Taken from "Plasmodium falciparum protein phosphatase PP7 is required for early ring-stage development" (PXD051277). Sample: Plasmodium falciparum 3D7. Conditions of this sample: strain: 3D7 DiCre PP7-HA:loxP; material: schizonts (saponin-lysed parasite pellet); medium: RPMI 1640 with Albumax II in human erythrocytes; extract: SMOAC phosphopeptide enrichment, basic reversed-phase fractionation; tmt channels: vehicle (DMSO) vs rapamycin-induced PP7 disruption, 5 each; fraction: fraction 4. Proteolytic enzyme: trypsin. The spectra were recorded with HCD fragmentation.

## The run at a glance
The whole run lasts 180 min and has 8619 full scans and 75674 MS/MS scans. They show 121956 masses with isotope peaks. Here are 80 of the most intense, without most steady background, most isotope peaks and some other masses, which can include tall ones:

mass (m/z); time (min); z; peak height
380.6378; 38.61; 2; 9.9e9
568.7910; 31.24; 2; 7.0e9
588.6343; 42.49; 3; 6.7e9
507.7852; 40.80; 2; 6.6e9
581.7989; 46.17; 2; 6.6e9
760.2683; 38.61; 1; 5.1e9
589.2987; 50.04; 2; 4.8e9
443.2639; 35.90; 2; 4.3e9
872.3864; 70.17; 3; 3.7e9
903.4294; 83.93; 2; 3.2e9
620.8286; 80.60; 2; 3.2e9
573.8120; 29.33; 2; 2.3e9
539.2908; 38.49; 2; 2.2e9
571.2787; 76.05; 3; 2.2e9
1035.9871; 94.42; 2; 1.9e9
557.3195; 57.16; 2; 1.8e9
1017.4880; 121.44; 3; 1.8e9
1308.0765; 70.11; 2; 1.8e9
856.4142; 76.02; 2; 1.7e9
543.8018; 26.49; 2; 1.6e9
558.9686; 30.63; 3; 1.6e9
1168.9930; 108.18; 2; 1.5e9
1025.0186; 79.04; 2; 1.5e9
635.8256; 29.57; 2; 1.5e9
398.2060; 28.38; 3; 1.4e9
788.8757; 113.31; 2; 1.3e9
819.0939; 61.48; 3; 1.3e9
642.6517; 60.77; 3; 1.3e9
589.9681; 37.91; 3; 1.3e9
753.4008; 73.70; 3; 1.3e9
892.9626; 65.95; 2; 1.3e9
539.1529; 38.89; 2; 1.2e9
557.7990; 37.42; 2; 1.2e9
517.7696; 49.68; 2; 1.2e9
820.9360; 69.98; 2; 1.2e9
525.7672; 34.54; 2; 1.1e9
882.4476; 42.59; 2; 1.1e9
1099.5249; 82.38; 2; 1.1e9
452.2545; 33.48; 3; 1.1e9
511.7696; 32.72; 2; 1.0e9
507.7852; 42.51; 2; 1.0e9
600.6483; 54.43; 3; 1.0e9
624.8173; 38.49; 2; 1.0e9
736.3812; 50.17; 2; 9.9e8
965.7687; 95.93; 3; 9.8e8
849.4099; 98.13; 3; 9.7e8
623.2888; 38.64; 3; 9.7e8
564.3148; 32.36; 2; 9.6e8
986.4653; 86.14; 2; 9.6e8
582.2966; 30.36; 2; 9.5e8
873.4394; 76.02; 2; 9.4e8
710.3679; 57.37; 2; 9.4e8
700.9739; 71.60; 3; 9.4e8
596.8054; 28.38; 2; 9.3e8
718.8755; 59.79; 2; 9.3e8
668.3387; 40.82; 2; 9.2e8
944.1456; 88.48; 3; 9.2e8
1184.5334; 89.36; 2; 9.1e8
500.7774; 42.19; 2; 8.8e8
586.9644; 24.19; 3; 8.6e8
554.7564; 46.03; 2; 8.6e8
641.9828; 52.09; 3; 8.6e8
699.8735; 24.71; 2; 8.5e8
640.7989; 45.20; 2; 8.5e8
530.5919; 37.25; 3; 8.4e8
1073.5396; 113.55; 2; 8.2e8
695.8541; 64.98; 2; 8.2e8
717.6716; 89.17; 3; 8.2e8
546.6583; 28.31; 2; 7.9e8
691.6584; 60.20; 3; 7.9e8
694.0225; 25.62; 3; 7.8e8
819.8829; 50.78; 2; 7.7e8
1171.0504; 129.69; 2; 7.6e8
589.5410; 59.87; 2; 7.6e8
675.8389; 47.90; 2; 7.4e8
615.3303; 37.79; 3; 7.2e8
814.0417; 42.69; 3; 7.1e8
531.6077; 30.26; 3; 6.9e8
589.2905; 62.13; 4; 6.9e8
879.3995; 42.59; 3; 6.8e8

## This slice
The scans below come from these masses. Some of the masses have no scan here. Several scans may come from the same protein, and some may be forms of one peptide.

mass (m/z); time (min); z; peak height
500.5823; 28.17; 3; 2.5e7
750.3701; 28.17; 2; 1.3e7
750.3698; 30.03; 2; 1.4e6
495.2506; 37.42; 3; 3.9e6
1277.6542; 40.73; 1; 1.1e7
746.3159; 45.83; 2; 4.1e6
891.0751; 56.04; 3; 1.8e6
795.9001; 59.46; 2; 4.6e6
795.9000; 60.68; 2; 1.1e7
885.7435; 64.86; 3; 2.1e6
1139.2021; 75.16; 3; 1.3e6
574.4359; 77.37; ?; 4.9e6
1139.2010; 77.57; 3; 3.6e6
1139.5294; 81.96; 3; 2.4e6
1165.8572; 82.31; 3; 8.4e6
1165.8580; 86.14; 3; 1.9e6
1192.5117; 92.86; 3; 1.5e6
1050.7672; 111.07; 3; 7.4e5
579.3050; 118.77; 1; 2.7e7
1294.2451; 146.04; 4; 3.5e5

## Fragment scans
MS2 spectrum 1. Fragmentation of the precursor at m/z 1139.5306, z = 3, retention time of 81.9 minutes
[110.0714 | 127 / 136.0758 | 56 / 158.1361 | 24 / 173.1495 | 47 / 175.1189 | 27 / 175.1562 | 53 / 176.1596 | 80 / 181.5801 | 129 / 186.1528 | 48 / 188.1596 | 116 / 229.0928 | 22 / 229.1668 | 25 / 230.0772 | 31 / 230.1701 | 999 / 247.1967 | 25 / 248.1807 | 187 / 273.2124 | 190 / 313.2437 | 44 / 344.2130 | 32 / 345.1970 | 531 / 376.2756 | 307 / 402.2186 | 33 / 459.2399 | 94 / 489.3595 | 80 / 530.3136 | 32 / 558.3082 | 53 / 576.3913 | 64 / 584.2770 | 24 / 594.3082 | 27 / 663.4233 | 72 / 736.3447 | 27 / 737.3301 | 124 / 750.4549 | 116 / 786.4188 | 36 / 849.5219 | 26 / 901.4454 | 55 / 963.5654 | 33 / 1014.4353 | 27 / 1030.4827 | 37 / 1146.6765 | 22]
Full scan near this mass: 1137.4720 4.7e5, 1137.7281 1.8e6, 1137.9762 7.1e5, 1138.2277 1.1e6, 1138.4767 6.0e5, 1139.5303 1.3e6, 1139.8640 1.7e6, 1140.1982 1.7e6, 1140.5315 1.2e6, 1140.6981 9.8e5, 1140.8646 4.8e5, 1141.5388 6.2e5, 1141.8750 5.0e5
Peptide: (tmt)-N(deam)NYDY(ph)NNNK(tmt)NDDDDSINVSSSLK(tmt) [50%]; alternatively (tmt)-NN(deam)YDY(ph)NNNK(tmt)NDDDDSINVSSSLK(tmt) [35%]
Fragment ions under the best match:
m/z 136.0758: immonium Y
m/z 230.1701: intact tag
m/z 345.1970: b1
m/z 376.2756: y1
m/z 459.2399: b2
m/z 489.3595: y2
m/z 530.3136: y8-NH3++
m/z 576.3913: y3
m/z 594.3082: a3
m/z 663.4233: y4
m/z 737.3301: b4
m/z 750.4549: y5
m/z 849.5219: y6
m/z 963.5654: y7

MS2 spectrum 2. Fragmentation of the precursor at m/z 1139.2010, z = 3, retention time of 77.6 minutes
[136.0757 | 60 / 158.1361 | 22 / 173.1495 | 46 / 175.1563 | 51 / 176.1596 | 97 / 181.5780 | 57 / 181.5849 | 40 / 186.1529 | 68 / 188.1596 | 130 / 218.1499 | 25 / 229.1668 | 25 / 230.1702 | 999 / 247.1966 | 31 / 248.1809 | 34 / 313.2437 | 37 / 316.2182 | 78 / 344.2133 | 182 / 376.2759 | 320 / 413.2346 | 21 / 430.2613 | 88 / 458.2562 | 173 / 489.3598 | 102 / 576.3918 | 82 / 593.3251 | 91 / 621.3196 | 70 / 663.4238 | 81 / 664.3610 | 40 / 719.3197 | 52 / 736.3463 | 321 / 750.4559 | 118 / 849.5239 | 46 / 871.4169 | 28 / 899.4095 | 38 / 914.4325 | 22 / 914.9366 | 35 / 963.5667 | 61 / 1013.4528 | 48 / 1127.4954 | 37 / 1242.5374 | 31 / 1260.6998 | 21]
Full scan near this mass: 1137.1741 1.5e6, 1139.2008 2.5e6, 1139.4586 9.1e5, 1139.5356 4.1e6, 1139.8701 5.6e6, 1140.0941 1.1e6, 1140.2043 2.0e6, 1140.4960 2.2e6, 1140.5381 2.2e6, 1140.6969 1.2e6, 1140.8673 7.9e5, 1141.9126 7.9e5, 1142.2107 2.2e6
Peptide: (tmt)-NNYDYNNNK(tmt)NDDDDS(ph)INVSSSLK(tmt) [99%]
Fragment ions:
m/z 136.0757: immonium Y
m/z 230.1702: intact tag
m/z 316.2182: a1
m/z 344.2133: b1
m/z 376.2759: y1
m/z 430.2613: a2
m/z 458.2562: b2
m/z 489.3598: y2
m/z 576.3918: y3
m/z 593.3251: a3
m/z 621.3196: b3
m/z 663.4238: y4
m/z 719.3197: b4-NH3
m/z 736.3463: b4
m/z 750.4559: y5
m/z 849.5239: y6
m/z 871.4169: a5
m/z 899.4095: b5
m/z 914.4325: b11++
m/z 914.9366: b11++ 13C
m/z 963.5667: y7
m/z 1013.4528: b6
m/z 1127.4954: b7
m/z 1260.6998: y10-H3PO4

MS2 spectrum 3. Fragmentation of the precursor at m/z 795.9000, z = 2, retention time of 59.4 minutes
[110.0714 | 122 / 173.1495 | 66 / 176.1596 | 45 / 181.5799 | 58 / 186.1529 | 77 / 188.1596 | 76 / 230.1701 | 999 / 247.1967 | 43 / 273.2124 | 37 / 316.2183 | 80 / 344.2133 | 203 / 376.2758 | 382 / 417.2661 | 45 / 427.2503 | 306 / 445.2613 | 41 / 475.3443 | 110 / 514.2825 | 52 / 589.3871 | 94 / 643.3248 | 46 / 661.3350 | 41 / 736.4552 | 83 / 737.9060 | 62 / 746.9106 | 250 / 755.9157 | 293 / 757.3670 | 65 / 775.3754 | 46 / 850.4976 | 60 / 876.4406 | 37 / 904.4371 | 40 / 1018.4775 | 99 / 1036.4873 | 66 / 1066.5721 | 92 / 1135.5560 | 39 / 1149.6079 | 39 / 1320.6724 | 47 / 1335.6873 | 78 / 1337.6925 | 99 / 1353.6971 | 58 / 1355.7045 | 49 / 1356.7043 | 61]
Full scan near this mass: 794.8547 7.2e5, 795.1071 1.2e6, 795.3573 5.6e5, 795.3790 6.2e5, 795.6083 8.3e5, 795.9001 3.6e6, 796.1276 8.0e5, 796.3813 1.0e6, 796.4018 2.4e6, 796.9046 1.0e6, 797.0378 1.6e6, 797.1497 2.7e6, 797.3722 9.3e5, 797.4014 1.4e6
Peptide: (tmt)-NT(ph)SENFNVK(tmt) [55%]; alternatively (tmt)-NTS(ph)ENFNVK(tmt) [45%]
The site of the modification is ambiguous.
Fragment ions under the best match:
m/z 230.1701: intact tag
m/z 316.2183: a1
m/z 344.2133: b1
m/z 376.2758: y1
m/z 427.2503: b2-H3PO4
m/z 475.3443: y2
m/z 514.2825: b3-H3PO4
m/z 589.3871: y3
m/z 643.3248: b4-H3PO4
m/z 736.4552: y4
m/z 746.9106: precursor-H3PO4++
m/z 757.3670: b5-H3PO4
m/z 850.4976: y5
m/z 904.4371: b6-H3PO4
m/z 1018.4775: b7-H3PO4
m/z 1066.5721: y7
m/z 1149.6079: y8-H3PO4

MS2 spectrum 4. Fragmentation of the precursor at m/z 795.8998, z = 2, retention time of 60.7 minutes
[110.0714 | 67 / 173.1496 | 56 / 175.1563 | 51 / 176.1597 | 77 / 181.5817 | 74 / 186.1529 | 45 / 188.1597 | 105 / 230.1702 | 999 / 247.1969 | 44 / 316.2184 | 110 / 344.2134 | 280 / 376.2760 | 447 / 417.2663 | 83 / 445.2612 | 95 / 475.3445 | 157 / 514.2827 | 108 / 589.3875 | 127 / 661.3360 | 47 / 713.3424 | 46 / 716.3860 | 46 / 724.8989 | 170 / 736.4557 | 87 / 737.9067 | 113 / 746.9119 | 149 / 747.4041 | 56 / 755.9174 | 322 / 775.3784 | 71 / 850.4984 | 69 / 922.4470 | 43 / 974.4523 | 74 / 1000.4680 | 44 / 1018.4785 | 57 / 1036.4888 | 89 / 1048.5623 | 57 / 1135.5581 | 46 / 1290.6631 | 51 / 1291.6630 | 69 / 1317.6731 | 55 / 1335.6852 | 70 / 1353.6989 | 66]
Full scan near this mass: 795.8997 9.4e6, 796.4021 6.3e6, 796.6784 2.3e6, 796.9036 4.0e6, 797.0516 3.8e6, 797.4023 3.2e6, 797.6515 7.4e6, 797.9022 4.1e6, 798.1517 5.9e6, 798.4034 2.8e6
Peptide: (tmt)-NTS(ph)ENFNVK(tmt) [99%]
Fragment ions:
m/z 230.1702: intact tag
m/z 316.2184: a1
m/z 344.2134: b1
m/z 376.2760: y1
m/z 417.2663: a2
m/z 445.2612: b2
m/z 475.3445: y2
m/z 514.2827: b3-H3PO4
m/z 589.3875: y3
m/z 736.4557: y4
m/z 746.9119: precursor-H3PO4++
m/z 850.4984: y5
m/z 1018.4785: b7-H3PO4
m/z 1048.5623: y7-H3PO4

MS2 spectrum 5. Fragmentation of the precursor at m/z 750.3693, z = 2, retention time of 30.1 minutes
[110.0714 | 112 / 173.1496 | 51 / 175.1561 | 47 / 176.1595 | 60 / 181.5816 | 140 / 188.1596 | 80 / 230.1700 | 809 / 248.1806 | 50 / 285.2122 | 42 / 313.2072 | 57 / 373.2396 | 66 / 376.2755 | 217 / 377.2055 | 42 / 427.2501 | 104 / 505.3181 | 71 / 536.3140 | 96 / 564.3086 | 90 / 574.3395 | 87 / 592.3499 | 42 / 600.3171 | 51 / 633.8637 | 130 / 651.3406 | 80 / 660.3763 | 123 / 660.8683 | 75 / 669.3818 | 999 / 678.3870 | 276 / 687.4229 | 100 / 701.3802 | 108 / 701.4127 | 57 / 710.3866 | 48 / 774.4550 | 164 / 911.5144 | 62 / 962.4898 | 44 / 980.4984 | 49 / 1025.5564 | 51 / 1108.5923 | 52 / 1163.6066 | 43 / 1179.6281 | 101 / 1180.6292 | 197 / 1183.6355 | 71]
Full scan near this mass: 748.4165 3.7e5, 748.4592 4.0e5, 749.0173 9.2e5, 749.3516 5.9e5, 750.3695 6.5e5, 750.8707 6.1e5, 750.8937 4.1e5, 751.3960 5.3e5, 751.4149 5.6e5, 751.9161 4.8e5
Peptide: (tmt)-M(ox)NHSIS(ph)EK(tmt) [70%]; alternatively (tmt)-M(ox)NHS(ph)ISEK(tmt) [30%]
The site of the modification is ambiguous.
Fragment ions under the best match:
m/z 110.0714: immonium H
m/z 230.1700: intact tag
m/z 376.2755: y1
m/z 377.2055: b1
m/z 427.2501: b2-CH4SO
m/z 505.3181: y2
m/z 564.3086: b3-CH4SO
m/z 574.3395: y3-H3PO4
m/z 600.3171: a3
m/z 651.3406: b4-CH4SO
m/z 687.4229: y4-H3PO4
m/z 701.3802: precursor-H3PO4++
m/z 774.4550: y5-H3PO4
m/z 911.5144: y6-H3PO4
m/z 1025.5564: y7-H3PO4

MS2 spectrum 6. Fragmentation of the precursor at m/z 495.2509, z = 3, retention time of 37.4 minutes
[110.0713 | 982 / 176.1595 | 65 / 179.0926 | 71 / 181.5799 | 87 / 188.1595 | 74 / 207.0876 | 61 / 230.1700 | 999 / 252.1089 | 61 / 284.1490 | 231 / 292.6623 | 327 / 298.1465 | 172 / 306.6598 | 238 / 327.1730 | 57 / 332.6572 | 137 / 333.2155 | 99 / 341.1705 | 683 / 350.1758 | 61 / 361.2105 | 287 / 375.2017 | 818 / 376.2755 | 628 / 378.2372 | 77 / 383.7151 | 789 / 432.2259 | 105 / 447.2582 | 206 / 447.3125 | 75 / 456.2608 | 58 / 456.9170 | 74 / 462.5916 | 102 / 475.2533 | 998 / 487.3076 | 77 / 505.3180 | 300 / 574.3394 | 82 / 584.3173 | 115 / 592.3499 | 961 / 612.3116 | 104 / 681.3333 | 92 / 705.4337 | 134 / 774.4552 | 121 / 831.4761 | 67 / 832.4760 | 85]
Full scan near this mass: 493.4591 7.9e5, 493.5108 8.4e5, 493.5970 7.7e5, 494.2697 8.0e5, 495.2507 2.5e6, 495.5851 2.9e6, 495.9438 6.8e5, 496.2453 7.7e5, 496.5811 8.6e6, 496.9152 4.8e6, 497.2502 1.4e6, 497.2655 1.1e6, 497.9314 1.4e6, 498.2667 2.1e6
Peptide: (tmt)-MNHS(ph)ISEK(tmt) [99%]
Fragment ions:
m/z 110.0713: immonium H
m/z 230.1700: intact tag
m/z 252.1089: int(NH)
m/z 298.1465: b3-NH3++
m/z 306.6598: b3++
m/z 333.2155: a1
m/z 341.1705: b4-H3PO4++
m/z 361.2105: b1
m/z 376.2755: y1
m/z 447.2582: a2
m/z 456.2608: y6-H3PO4++
m/z 462.5916: precursor-H3PO4+++
m/z 475.2533: b2
m/z 487.3076: y2-H2O
m/z 505.3180: y2
m/z 574.3394: y3-H2O
m/z 584.3173: a3
m/z 592.3499: y3
m/z 612.3116: b3
m/z 681.3333: b4-H3PO4
m/z 705.4337: y4
m/z 774.4552: y5-H3PO4

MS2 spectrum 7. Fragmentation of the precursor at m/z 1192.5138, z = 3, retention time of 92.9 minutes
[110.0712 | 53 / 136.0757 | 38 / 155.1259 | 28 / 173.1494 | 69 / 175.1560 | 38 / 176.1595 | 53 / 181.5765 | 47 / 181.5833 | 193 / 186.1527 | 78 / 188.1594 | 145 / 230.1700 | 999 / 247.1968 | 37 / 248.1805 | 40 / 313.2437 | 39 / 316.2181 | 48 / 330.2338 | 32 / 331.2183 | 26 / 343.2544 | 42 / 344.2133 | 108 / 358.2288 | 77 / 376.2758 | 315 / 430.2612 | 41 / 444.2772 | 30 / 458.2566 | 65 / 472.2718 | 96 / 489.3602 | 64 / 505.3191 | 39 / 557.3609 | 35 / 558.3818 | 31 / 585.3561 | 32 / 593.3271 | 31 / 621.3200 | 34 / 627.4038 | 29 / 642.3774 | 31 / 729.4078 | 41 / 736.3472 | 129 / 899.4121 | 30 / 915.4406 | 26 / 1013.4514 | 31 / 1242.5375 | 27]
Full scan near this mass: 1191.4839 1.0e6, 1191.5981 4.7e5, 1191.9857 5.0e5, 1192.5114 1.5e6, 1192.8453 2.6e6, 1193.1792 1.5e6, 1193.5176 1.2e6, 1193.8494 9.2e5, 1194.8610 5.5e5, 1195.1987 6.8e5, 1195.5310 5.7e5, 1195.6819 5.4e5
Peptide: (tmt)-NNYDYNNNK(tmt)NDDDDSINVS(ph)S(ph)S(ph)LK(tmt) [25%]; alternatively (tmt)-NNYDYNNNK(tmt)NDDDDS(ph)INVSS(ph)S(ph)LK(tmt) [25%]; alternatively (tmt)-NNYDYNNNK(tmt)NDDDDS(ph)INVS(ph)SS(ph)LK(tmt) [25%]; alternatively (tmt)-NNYDYNNNK(tmt)NDDDDS(ph)INVS(ph)S(ph)SLK(tmt) [10%]
The site of the modification is ambiguous.
Fragment ions under the best match:
m/z 136.0757: immonium Y
m/z 230.1700: intact tag
m/z 316.2181: a1
m/z 344.2133: b1
m/z 376.2758: y1
m/z 430.2612: a2
m/z 458.2566: b2
m/z 489.3602: y2
m/z 558.3818: y3-H3PO4
m/z 593.3271: a3
m/z 621.3200: b3
m/z 736.3472: b4
m/z 899.4121: b5
m/z 1013.4514: b6

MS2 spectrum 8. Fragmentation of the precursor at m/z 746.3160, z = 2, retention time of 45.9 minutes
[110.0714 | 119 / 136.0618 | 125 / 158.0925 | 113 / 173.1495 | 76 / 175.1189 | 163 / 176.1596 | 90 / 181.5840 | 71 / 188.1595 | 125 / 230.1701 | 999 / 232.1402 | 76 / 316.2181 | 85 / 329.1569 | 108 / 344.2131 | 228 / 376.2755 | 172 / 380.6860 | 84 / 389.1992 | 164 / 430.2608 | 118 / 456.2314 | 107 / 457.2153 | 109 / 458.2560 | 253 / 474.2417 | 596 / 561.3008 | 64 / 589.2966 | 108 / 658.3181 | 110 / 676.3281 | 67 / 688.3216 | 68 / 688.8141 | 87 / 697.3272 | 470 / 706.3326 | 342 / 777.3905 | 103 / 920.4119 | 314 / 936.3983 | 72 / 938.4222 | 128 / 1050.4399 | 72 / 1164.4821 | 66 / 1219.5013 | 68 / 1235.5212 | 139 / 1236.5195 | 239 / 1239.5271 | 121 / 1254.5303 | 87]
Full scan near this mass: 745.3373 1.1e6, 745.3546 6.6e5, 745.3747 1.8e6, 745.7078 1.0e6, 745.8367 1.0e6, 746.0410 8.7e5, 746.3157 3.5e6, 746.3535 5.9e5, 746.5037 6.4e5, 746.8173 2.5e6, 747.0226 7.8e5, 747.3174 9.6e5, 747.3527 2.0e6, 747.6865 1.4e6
Peptide: (tmt)-NNMS(ph)FDQNGR [99%]
Fragment ions:
m/z 158.0925: y1-NH3
m/z 175.1189: y1
m/z 230.1701: intact tag
m/z 232.1402: y2
m/z 316.2181: a1
m/z 329.1569: y3-NH3
m/z 344.2131: b1
m/z 430.2608: a2
m/z 456.2314: y4-H2O
m/z 457.2153: y4-NH3
m/z 458.2560: b2
m/z 474.2417: y4
m/z 561.3008: a3
m/z 589.2966: b3
m/z 658.3181: b4-H3PO4
m/z 697.3272: precursor-H3PO4++
m/z 920.4119: b6-H3PO4
m/z 936.3983: y8-H3PO4
m/z 1050.4399: y9-H3PO4

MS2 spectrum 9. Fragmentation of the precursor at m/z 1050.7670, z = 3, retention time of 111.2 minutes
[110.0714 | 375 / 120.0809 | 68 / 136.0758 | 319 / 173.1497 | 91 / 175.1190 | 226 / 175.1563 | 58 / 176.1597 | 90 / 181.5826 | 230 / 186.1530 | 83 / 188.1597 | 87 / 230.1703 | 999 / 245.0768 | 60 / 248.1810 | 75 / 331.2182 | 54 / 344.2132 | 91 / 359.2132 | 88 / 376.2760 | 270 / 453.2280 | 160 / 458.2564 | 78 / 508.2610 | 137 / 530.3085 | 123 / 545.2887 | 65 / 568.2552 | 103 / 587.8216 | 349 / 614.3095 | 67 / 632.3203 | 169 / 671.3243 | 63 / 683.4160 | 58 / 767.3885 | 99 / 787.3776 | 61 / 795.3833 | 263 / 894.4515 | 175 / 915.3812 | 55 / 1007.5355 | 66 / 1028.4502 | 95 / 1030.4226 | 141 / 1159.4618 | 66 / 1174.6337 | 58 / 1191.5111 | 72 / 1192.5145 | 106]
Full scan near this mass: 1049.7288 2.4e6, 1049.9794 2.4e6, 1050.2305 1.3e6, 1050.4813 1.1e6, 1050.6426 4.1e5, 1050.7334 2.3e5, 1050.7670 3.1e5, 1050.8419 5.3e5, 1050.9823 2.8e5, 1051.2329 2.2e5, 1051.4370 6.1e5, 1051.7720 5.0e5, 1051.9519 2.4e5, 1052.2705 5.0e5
Peptide: (tmt)-NNSSYVINDEDDEHYIS(ph)YDDMFR [99%]
Fragment ions:
m/z 110.0714: immonium H
m/z 120.0809: immonium F
m/z 136.0758: immonium Y
m/z 175.1190: y1
m/z 230.1703: intact tag
m/z 245.0768: int(DE)
m/z 344.2132: b1
m/z 453.2280: y3
m/z 458.2564: b2
m/z 545.2887: b3
m/z 568.2552: y4
m/z 614.3095: b4-H2O
m/z 632.3203: b4
m/z 767.3885: a5
m/z 795.3833: b5
m/z 894.4515: b6
m/z 1007.5355: b7
m/z 1028.4502: y8-H3PO4
m/z 1191.5111: y9-H3PO4

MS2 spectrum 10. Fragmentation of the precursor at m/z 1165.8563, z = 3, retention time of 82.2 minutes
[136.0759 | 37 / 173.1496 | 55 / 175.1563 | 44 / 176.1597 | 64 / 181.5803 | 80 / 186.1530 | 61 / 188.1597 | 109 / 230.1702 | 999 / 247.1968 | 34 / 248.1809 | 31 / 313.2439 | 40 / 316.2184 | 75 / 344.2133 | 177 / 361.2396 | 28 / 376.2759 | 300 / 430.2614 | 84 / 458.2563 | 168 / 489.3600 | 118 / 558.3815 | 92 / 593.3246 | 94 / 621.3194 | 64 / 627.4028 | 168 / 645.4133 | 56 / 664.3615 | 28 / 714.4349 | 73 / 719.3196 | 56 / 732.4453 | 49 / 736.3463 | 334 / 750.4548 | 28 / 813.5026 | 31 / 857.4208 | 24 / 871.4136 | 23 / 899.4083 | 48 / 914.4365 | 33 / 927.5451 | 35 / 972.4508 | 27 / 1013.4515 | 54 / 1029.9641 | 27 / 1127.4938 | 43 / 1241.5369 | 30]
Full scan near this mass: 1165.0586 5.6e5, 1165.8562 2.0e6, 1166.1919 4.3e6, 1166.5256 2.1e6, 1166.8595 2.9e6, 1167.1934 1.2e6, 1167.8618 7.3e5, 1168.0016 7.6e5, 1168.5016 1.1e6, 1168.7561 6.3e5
Compared with scan 2, this peptide measures about 79.97 Da heavier. The peaks in common include scan 2's b3, b4, b5, b6, b7, b11++, y1 and y2.
Peptide: (tmt)-NNYDYNNNK(tmt)NDDDDS(ph)INVSSS(ph)LK(tmt) [80%]; alternatively (tmt)-NNYDYNNNK(tmt)NDDDDS(ph)INVSS(ph)SLK(tmt) [15%]
The site of the modification is ambiguous.
Fragment ions under the best match:
m/z 136.0759: immonium Y
m/z 230.1702: intact tag
m/z 316.2184: a1
m/z 344.2133: b1
m/z 376.2759: y1
m/z 430.2614: a2
m/z 458.2563: b2
m/z 489.3600: y2
m/z 558.3815: y3-H3PO4
m/z 593.3246: a3
m/z 621.3194: b3
m/z 645.4133: y4-H3PO4
m/z 719.3196: b4-NH3
m/z 732.4453: y5-H3PO4
m/z 736.3463: b4
m/z 871.4136: a5
m/z 899.4083: b5
m/z 914.4365: b11++
m/z 1013.4515: b6
m/z 1127.4938: b7
m/z 1241.5369: b8

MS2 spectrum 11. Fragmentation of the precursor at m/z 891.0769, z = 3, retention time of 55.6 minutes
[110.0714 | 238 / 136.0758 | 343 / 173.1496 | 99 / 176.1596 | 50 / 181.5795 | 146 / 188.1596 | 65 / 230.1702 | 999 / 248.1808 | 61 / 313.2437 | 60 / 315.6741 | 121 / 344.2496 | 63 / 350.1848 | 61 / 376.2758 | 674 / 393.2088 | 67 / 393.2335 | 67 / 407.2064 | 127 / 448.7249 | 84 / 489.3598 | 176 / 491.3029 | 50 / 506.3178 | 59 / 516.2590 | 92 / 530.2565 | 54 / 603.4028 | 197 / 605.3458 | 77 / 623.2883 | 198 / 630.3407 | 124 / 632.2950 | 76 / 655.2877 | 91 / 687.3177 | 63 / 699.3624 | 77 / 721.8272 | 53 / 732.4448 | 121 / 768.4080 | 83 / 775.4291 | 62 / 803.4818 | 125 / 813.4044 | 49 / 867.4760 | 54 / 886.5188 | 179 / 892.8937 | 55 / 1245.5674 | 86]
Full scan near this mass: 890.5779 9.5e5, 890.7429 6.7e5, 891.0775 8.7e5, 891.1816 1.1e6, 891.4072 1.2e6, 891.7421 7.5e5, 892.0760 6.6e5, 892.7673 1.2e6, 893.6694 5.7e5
Peptide: (tmt)-REDS(ph)NM(ox)YADQSVM(ox)AENIK(tmt) [99%]
Fragment ions:
m/z 136.0758: immonium Y
m/z 230.1702: intact tag
m/z 315.6741: b3++
m/z 350.1848: b4-H3PO4++
m/z 376.2758: y1
m/z 407.2064: b5-H3PO4++
m/z 489.3598: y2
m/z 603.4028: y3
m/z 630.3407: b3
m/z 655.2877: b9-H3PO4++
m/z 699.3624: b4-H3PO4
m/z 732.4448: y4
m/z 803.4818: y5
m/z 813.4044: b5-H3PO4
m/z 886.5188: y6-CH4SO

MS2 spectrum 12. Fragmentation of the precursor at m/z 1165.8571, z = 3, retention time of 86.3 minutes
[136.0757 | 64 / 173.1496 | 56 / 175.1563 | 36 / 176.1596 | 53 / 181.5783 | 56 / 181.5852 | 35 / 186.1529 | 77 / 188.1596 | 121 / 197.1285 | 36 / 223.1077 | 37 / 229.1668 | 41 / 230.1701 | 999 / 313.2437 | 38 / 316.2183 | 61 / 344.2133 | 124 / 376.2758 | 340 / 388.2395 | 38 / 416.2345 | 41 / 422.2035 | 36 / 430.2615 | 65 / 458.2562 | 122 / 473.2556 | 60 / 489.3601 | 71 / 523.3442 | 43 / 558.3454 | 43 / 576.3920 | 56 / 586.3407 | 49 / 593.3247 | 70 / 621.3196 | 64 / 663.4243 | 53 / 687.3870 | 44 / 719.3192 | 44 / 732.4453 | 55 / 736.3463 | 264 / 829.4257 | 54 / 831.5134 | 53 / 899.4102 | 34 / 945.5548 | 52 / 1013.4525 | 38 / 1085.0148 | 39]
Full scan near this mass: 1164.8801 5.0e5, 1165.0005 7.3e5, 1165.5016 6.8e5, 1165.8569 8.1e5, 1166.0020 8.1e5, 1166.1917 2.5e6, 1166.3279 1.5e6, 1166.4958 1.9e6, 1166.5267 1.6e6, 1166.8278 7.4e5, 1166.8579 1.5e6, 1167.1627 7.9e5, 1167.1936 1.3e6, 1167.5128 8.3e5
Relative to scan 2, the neutral mass is about 79.97 Da heavier. Shared peaks include scan 2's b3, b4, b5, b6, y1, y2, y3 and y4.
Peptide: (tmt)-NNYDYNNNK(tmt)NDDDDS(ph)INVS(ph)SSLK(tmt) [95%]
Fragment ions:
m/z 136.0757: immonium Y
m/z 230.1701: intact tag
m/z 316.2183: a1
m/z 344.2133: b1
m/z 376.2758: y1
m/z 430.2615: a2
m/z 458.2562: b2
m/z 489.3601: y2
m/z 576.3920: y3
m/z 593.3247: a3
m/z 621.3196: b3
m/z 663.4243: y4
m/z 719.3192: b4-NH3
m/z 732.4453: y5-H3PO4
m/z 736.3463: b4
m/z 831.5134: y6-H3PO4
m/z 899.4102: b5
m/z 945.5548: y7-H3PO4
m/z 1013.4525: b6

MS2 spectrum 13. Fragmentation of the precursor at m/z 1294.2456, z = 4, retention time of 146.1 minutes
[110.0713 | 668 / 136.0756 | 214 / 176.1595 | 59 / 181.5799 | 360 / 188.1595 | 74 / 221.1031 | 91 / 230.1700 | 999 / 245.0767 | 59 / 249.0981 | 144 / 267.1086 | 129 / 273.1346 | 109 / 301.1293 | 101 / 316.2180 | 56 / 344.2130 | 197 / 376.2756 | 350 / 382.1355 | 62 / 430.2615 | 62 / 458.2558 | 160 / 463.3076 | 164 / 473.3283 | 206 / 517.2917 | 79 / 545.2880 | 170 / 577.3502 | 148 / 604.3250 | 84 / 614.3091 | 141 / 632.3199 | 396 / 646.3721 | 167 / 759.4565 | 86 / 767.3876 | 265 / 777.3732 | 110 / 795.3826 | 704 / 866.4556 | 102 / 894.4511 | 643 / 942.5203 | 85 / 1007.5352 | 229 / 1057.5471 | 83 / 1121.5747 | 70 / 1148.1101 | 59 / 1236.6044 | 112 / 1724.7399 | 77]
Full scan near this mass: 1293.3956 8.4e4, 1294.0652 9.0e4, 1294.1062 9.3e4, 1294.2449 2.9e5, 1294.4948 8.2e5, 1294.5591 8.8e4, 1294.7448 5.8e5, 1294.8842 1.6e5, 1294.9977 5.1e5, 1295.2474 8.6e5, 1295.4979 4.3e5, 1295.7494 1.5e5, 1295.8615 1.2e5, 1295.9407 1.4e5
Peptide: (tmt)-NNSSYVINDEDDEHY(ph)IS(ph)YDDMFRNYDSDDDS(ph)NIS(ph)NSK(tmt) [30%]; alternatively (tmt)-NNSSYVINDEDDEHYIS(ph)Y(ph)DDMFRNYDSDDDS(ph)NIS(ph)NSK(tmt) [30%]; alternatively (tmt)-NNSSYVINDEDDEHY(ph)ISY(ph)DDMFRNYDSDDDS(ph)NIS(ph)NSK(tmt) [10%]; alternatively (tmt)-NNSSYVINDEDDEHY(ph)IS(ph)Y(ph)DDMFRNYDSDDDSNIS(ph)NSK(tmt) [10%]
The site of the modification is ambiguous.
Fragment ions under the best match:
m/z 110.0713: immonium H
m/z 136.0756: immonium Y
m/z 230.1700: intact tag
m/z 245.0767: int(DE)
m/z 249.0981: int(EH-H2O)
m/z 267.1086: int(EH)
m/z 316.2180: a1
m/z 344.2130: b1
m/z 376.2756: y1
m/z 382.1355: int(DEH)
m/z 430.2615: a2
m/z 458.2558: b2
m/z 463.3076: y2
m/z 517.2917: a3
m/z 545.2880: b3
m/z 577.3502: y3
m/z 604.3250: a4
m/z 614.3091: b4-H2O
m/z 632.3199: b4
m/z 646.3721: y4-H3PO4
m/z 759.4565: y5-H3PO4
m/z 767.3876: a5
m/z 777.3732: b5-H2O
m/z 795.3826: b5
m/z 866.4556: a6
m/z 894.4511: b6
m/z 1007.5352: b7
m/z 1121.5747: b8
m/z 1236.6044: b9
m/z 1724.7399: b13

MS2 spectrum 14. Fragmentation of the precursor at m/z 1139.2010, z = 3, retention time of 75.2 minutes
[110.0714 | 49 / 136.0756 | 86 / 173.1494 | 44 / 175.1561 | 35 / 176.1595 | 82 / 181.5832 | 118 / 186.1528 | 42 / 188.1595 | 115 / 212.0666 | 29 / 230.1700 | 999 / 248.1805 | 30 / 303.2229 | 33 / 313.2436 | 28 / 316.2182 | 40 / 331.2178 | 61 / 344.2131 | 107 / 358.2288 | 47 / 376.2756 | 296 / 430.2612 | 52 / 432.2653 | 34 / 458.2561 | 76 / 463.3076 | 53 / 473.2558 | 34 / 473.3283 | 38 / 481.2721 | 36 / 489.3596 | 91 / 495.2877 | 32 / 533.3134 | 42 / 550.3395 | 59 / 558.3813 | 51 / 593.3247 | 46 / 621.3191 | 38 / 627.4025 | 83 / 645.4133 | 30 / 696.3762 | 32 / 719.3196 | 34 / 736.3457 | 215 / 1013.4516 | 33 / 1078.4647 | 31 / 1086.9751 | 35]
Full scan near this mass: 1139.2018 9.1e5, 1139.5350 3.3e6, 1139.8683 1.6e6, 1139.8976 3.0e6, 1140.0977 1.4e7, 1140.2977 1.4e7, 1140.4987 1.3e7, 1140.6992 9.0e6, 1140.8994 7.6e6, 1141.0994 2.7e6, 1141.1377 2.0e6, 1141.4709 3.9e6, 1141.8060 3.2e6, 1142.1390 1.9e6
Same precursor as scan 2, but 2 min earlier. A modification may sit on another residue here, which would move the fragments between the two sites. Recurring here: scan 2's b1, b2, b3, b4, b6, y1 and y2.
Peptide: (tmt)-NNYDYNNNK(tmt)NDDDDSINVSSS(ph)LK(tmt) [70%]; alternatively (tmt)-NNYDYNNNK(tmt)NDDDDSINVSS(ph)SLK(tmt) [15%]; alternatively (tmt)-NNYDYNNNK(tmt)NDDDDSINVS(ph)SSLK(tmt) [5%]
The site of the modification is ambiguous.
Fragment ions under the best match:
m/z 136.0756: immonium Y
m/z 230.1700: intact tag
m/z 316.2182: a1
m/z 344.2131: b1
m/z 376.2756: y1
m/z 430.2612: a2
m/z 458.2561: b2
m/z 489.3596: y2
m/z 558.3813: y3-H3PO4
m/z 593.3247: a3
m/z 621.3191: b3
m/z 645.4133: y4-H3PO4
m/z 719.3196: b4-NH3
m/z 736.3457: b4
m/z 1013.4516: b6
m/z 1078.4647: b14-NH3++
m/z 1086.9751: b14++

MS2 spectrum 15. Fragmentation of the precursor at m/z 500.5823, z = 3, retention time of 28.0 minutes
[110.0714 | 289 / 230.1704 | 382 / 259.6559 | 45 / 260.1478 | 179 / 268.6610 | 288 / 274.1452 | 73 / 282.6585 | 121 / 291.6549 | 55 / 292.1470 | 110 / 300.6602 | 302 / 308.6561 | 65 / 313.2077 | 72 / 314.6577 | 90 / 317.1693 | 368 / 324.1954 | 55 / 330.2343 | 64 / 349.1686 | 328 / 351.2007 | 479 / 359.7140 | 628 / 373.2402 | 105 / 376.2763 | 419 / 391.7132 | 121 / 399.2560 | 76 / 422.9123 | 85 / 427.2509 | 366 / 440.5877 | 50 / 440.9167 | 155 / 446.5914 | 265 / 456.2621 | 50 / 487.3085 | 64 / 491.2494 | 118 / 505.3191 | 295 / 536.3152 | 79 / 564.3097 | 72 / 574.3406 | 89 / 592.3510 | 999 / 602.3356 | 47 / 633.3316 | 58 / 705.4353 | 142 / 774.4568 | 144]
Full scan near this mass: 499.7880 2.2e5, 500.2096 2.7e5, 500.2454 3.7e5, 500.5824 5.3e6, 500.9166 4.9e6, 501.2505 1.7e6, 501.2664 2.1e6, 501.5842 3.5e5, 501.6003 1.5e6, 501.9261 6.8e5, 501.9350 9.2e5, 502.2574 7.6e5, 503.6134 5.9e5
Relative to scan 6, the neutral mass is about 15.99 Da heavier. Shared peaks include that scan's y1, y2, y3 and y4. Moved by the same mass, divided by the ion's charge: scan 6's b2 to 491.2494, b3++ to 314.6577.
Peptide: (tmt)-M(ox)NHS(ph)ISEK(tmt) [99%]
Fragment ions:
m/z 110.0714: immonium H
m/z 230.1704: intact tag
m/z 314.6577: b3++
m/z 349.1686: b4-H3PO4++
m/z 376.2763: y1
m/z 427.2509: b2-CH4SO
m/z 456.2621: y6-H3PO4++
m/z 487.3085: y2-H2O
m/z 491.2494: b2
m/z 505.3191: y2
m/z 564.3097: b3-CH4SO
m/z 574.3406: y3-H2O
m/z 592.3510: y3
m/z 705.4353: y4
m/z 774.4568: y5-H3PO4

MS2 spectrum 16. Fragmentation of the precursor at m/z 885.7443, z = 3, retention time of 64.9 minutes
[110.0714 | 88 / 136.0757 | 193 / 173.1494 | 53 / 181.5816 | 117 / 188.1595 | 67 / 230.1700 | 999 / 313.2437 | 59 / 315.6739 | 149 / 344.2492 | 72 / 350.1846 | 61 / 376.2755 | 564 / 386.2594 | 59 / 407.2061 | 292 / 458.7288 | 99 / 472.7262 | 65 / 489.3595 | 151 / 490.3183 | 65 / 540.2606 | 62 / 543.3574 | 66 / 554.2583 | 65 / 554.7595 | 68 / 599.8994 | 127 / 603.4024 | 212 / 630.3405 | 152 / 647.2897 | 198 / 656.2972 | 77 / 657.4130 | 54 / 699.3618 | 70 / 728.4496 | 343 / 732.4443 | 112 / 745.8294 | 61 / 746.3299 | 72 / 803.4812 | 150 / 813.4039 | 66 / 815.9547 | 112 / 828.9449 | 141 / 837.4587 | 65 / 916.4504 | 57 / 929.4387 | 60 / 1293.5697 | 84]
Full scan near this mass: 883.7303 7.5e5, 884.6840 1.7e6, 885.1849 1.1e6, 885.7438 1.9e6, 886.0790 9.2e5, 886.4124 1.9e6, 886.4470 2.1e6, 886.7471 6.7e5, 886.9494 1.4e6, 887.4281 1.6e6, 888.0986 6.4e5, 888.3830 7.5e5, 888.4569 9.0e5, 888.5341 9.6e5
Against scan 11, the neutral mass is about 16.00 Da lighter. Shared peaks include scan 11's b3, b3++, y1, y2, y3, y4 and y5.
Peptide: (tmt)-REDS(ph)NMYADQSVM(ox)AENIK(tmt) [99%]
Fragment ions:
m/z 136.0757: immonium Y
m/z 230.1700: intact tag
m/z 315.6739: b3++
m/z 350.1846: b4-H3PO4++
m/z 376.2755: y1
m/z 407.2061: b5-H3PO4++
m/z 472.7262: b6-H3PO4++
m/z 489.3595: y2
m/z 554.2583: b7-H3PO4++
m/z 554.7595: b7-H3PO4++ 13C
m/z 603.4024: y3
m/z 630.3405: b3
m/z 647.2897: b9-H3PO4++
m/z 699.3618: b4-H3PO4
m/z 732.4443: y4
m/z 803.4812: y5
m/z 813.4039: b5-H3PO4
m/z 1293.5697: b9-H3PO4

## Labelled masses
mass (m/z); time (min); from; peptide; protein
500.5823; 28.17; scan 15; (tmt)-M(ox)NHS(ph)ISEK(tmt); Ubiquitin carboxyl-terminal hydrolase 1, putative (Q8I296)
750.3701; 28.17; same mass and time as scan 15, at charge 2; (tmt)-M(ox)NHS(ph)ISEK(tmt); Ubiquitin carboxyl-terminal hydrolase 1, putative (Q8I296)
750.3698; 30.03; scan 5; (tmt)-M(ox)NHSIS(ph)EK(tmt) (site uncertain); Ubiquitin carboxyl-terminal hydrolase 1, putative (Q8I296)
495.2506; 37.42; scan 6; (tmt)-MNHS(ph)ISEK(tmt); Ubiquitin carboxyl-terminal hydrolase 1, putative (Q8I296)
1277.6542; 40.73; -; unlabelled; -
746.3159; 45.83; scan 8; (tmt)-NNMS(ph)FDQNGR; Ubiquitin carboxyl-terminal hydrolase 1, putative (Q8I296)
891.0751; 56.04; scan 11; (tmt)-REDS(ph)NM(ox)YADQSVM(ox)AENIK(tmt); Ubiquitin carboxyl-terminal hydrolase 1, putative (Q8I296)
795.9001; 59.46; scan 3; (tmt)-NT(ph)SENFNVK(tmt) (site uncertain); Ubiquitin carboxyl-terminal hydrolase 1, putative (Q8I296)
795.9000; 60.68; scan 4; (tmt)-NTS(ph)ENFNVK(tmt); Ubiquitin carboxyl-terminal hydrolase 1, putative (Q8I296)
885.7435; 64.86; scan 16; (tmt)-REDS(ph)NMYADQSVM(ox)AENIK(tmt); Ubiquitin carboxyl-terminal hydrolase 1, putative (Q8I296)
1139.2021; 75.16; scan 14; (tmt)-NNYDYNNNK(tmt)NDDDDSINVSSS(ph)LK(tmt) (site uncertain); Ubiquitin carboxyl-terminal hydrolase 1, putative (Q8I296)
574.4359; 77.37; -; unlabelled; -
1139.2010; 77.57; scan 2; (tmt)-NNYDYNNNK(tmt)NDDDDS(ph)INVSSSLK(tmt); Ubiquitin carboxyl-terminal hydrolase 1, putative (Q8I296)
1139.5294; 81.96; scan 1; (tmt)-N(deam)NYDY(ph)NNNK(tmt)NDDDDSINVSSSLK(tmt) (uncertain); Ubiquitin carboxyl-terminal hydrolase 1, putative (Q8I296)
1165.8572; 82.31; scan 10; (tmt)-NNYDYNNNK(tmt)NDDDDS(ph)INVSSS(ph)LK(tmt) (site uncertain); Ubiquitin carboxyl-terminal hydrolase 1, putative (Q8I296)
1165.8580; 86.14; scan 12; (tmt)-NNYDYNNNK(tmt)NDDDDS(ph)INVS(ph)SSLK(tmt); Ubiquitin carboxyl-terminal hydrolase 1, putative (Q8I296)
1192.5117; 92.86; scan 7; (tmt)-NNYDYNNNK(tmt)NDDDDSINVS(ph)S(ph)S(ph)LK(tmt) (site uncertain); Ubiquitin carboxyl-terminal hydrolase 1, putative (Q8I296)
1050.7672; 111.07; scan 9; (tmt)-NNSSYVINDEDDEHYIS(ph)YDDMFR; Ubiquitin carboxyl-terminal hydrolase 1, putative (Q8I296)
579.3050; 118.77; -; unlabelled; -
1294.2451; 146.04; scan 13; (tmt)-NNSSYVINDEDDEHY(ph)IS(ph)YDDMFRNYDSDDDS(ph)NIS(ph)NSK(tmt) (site uncertain); Ubiquitin carboxyl-terminal hydrolase 1, putative (Q8I296)

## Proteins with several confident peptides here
- Scans 1, 2, 3, 4, 5, 6, 7, 8, 9, 10, 11, 12, 13, 14, 15 and 16: 7 peptides of Ubiquitin carboxyl-terminal hydrolase 1, putative (PF3D7_0104300, Q8I296). These scans cover residues 1876-1893, 1965-1987, 2575-2582, 2600-2609 and 2727-2772 of its 3499 residues.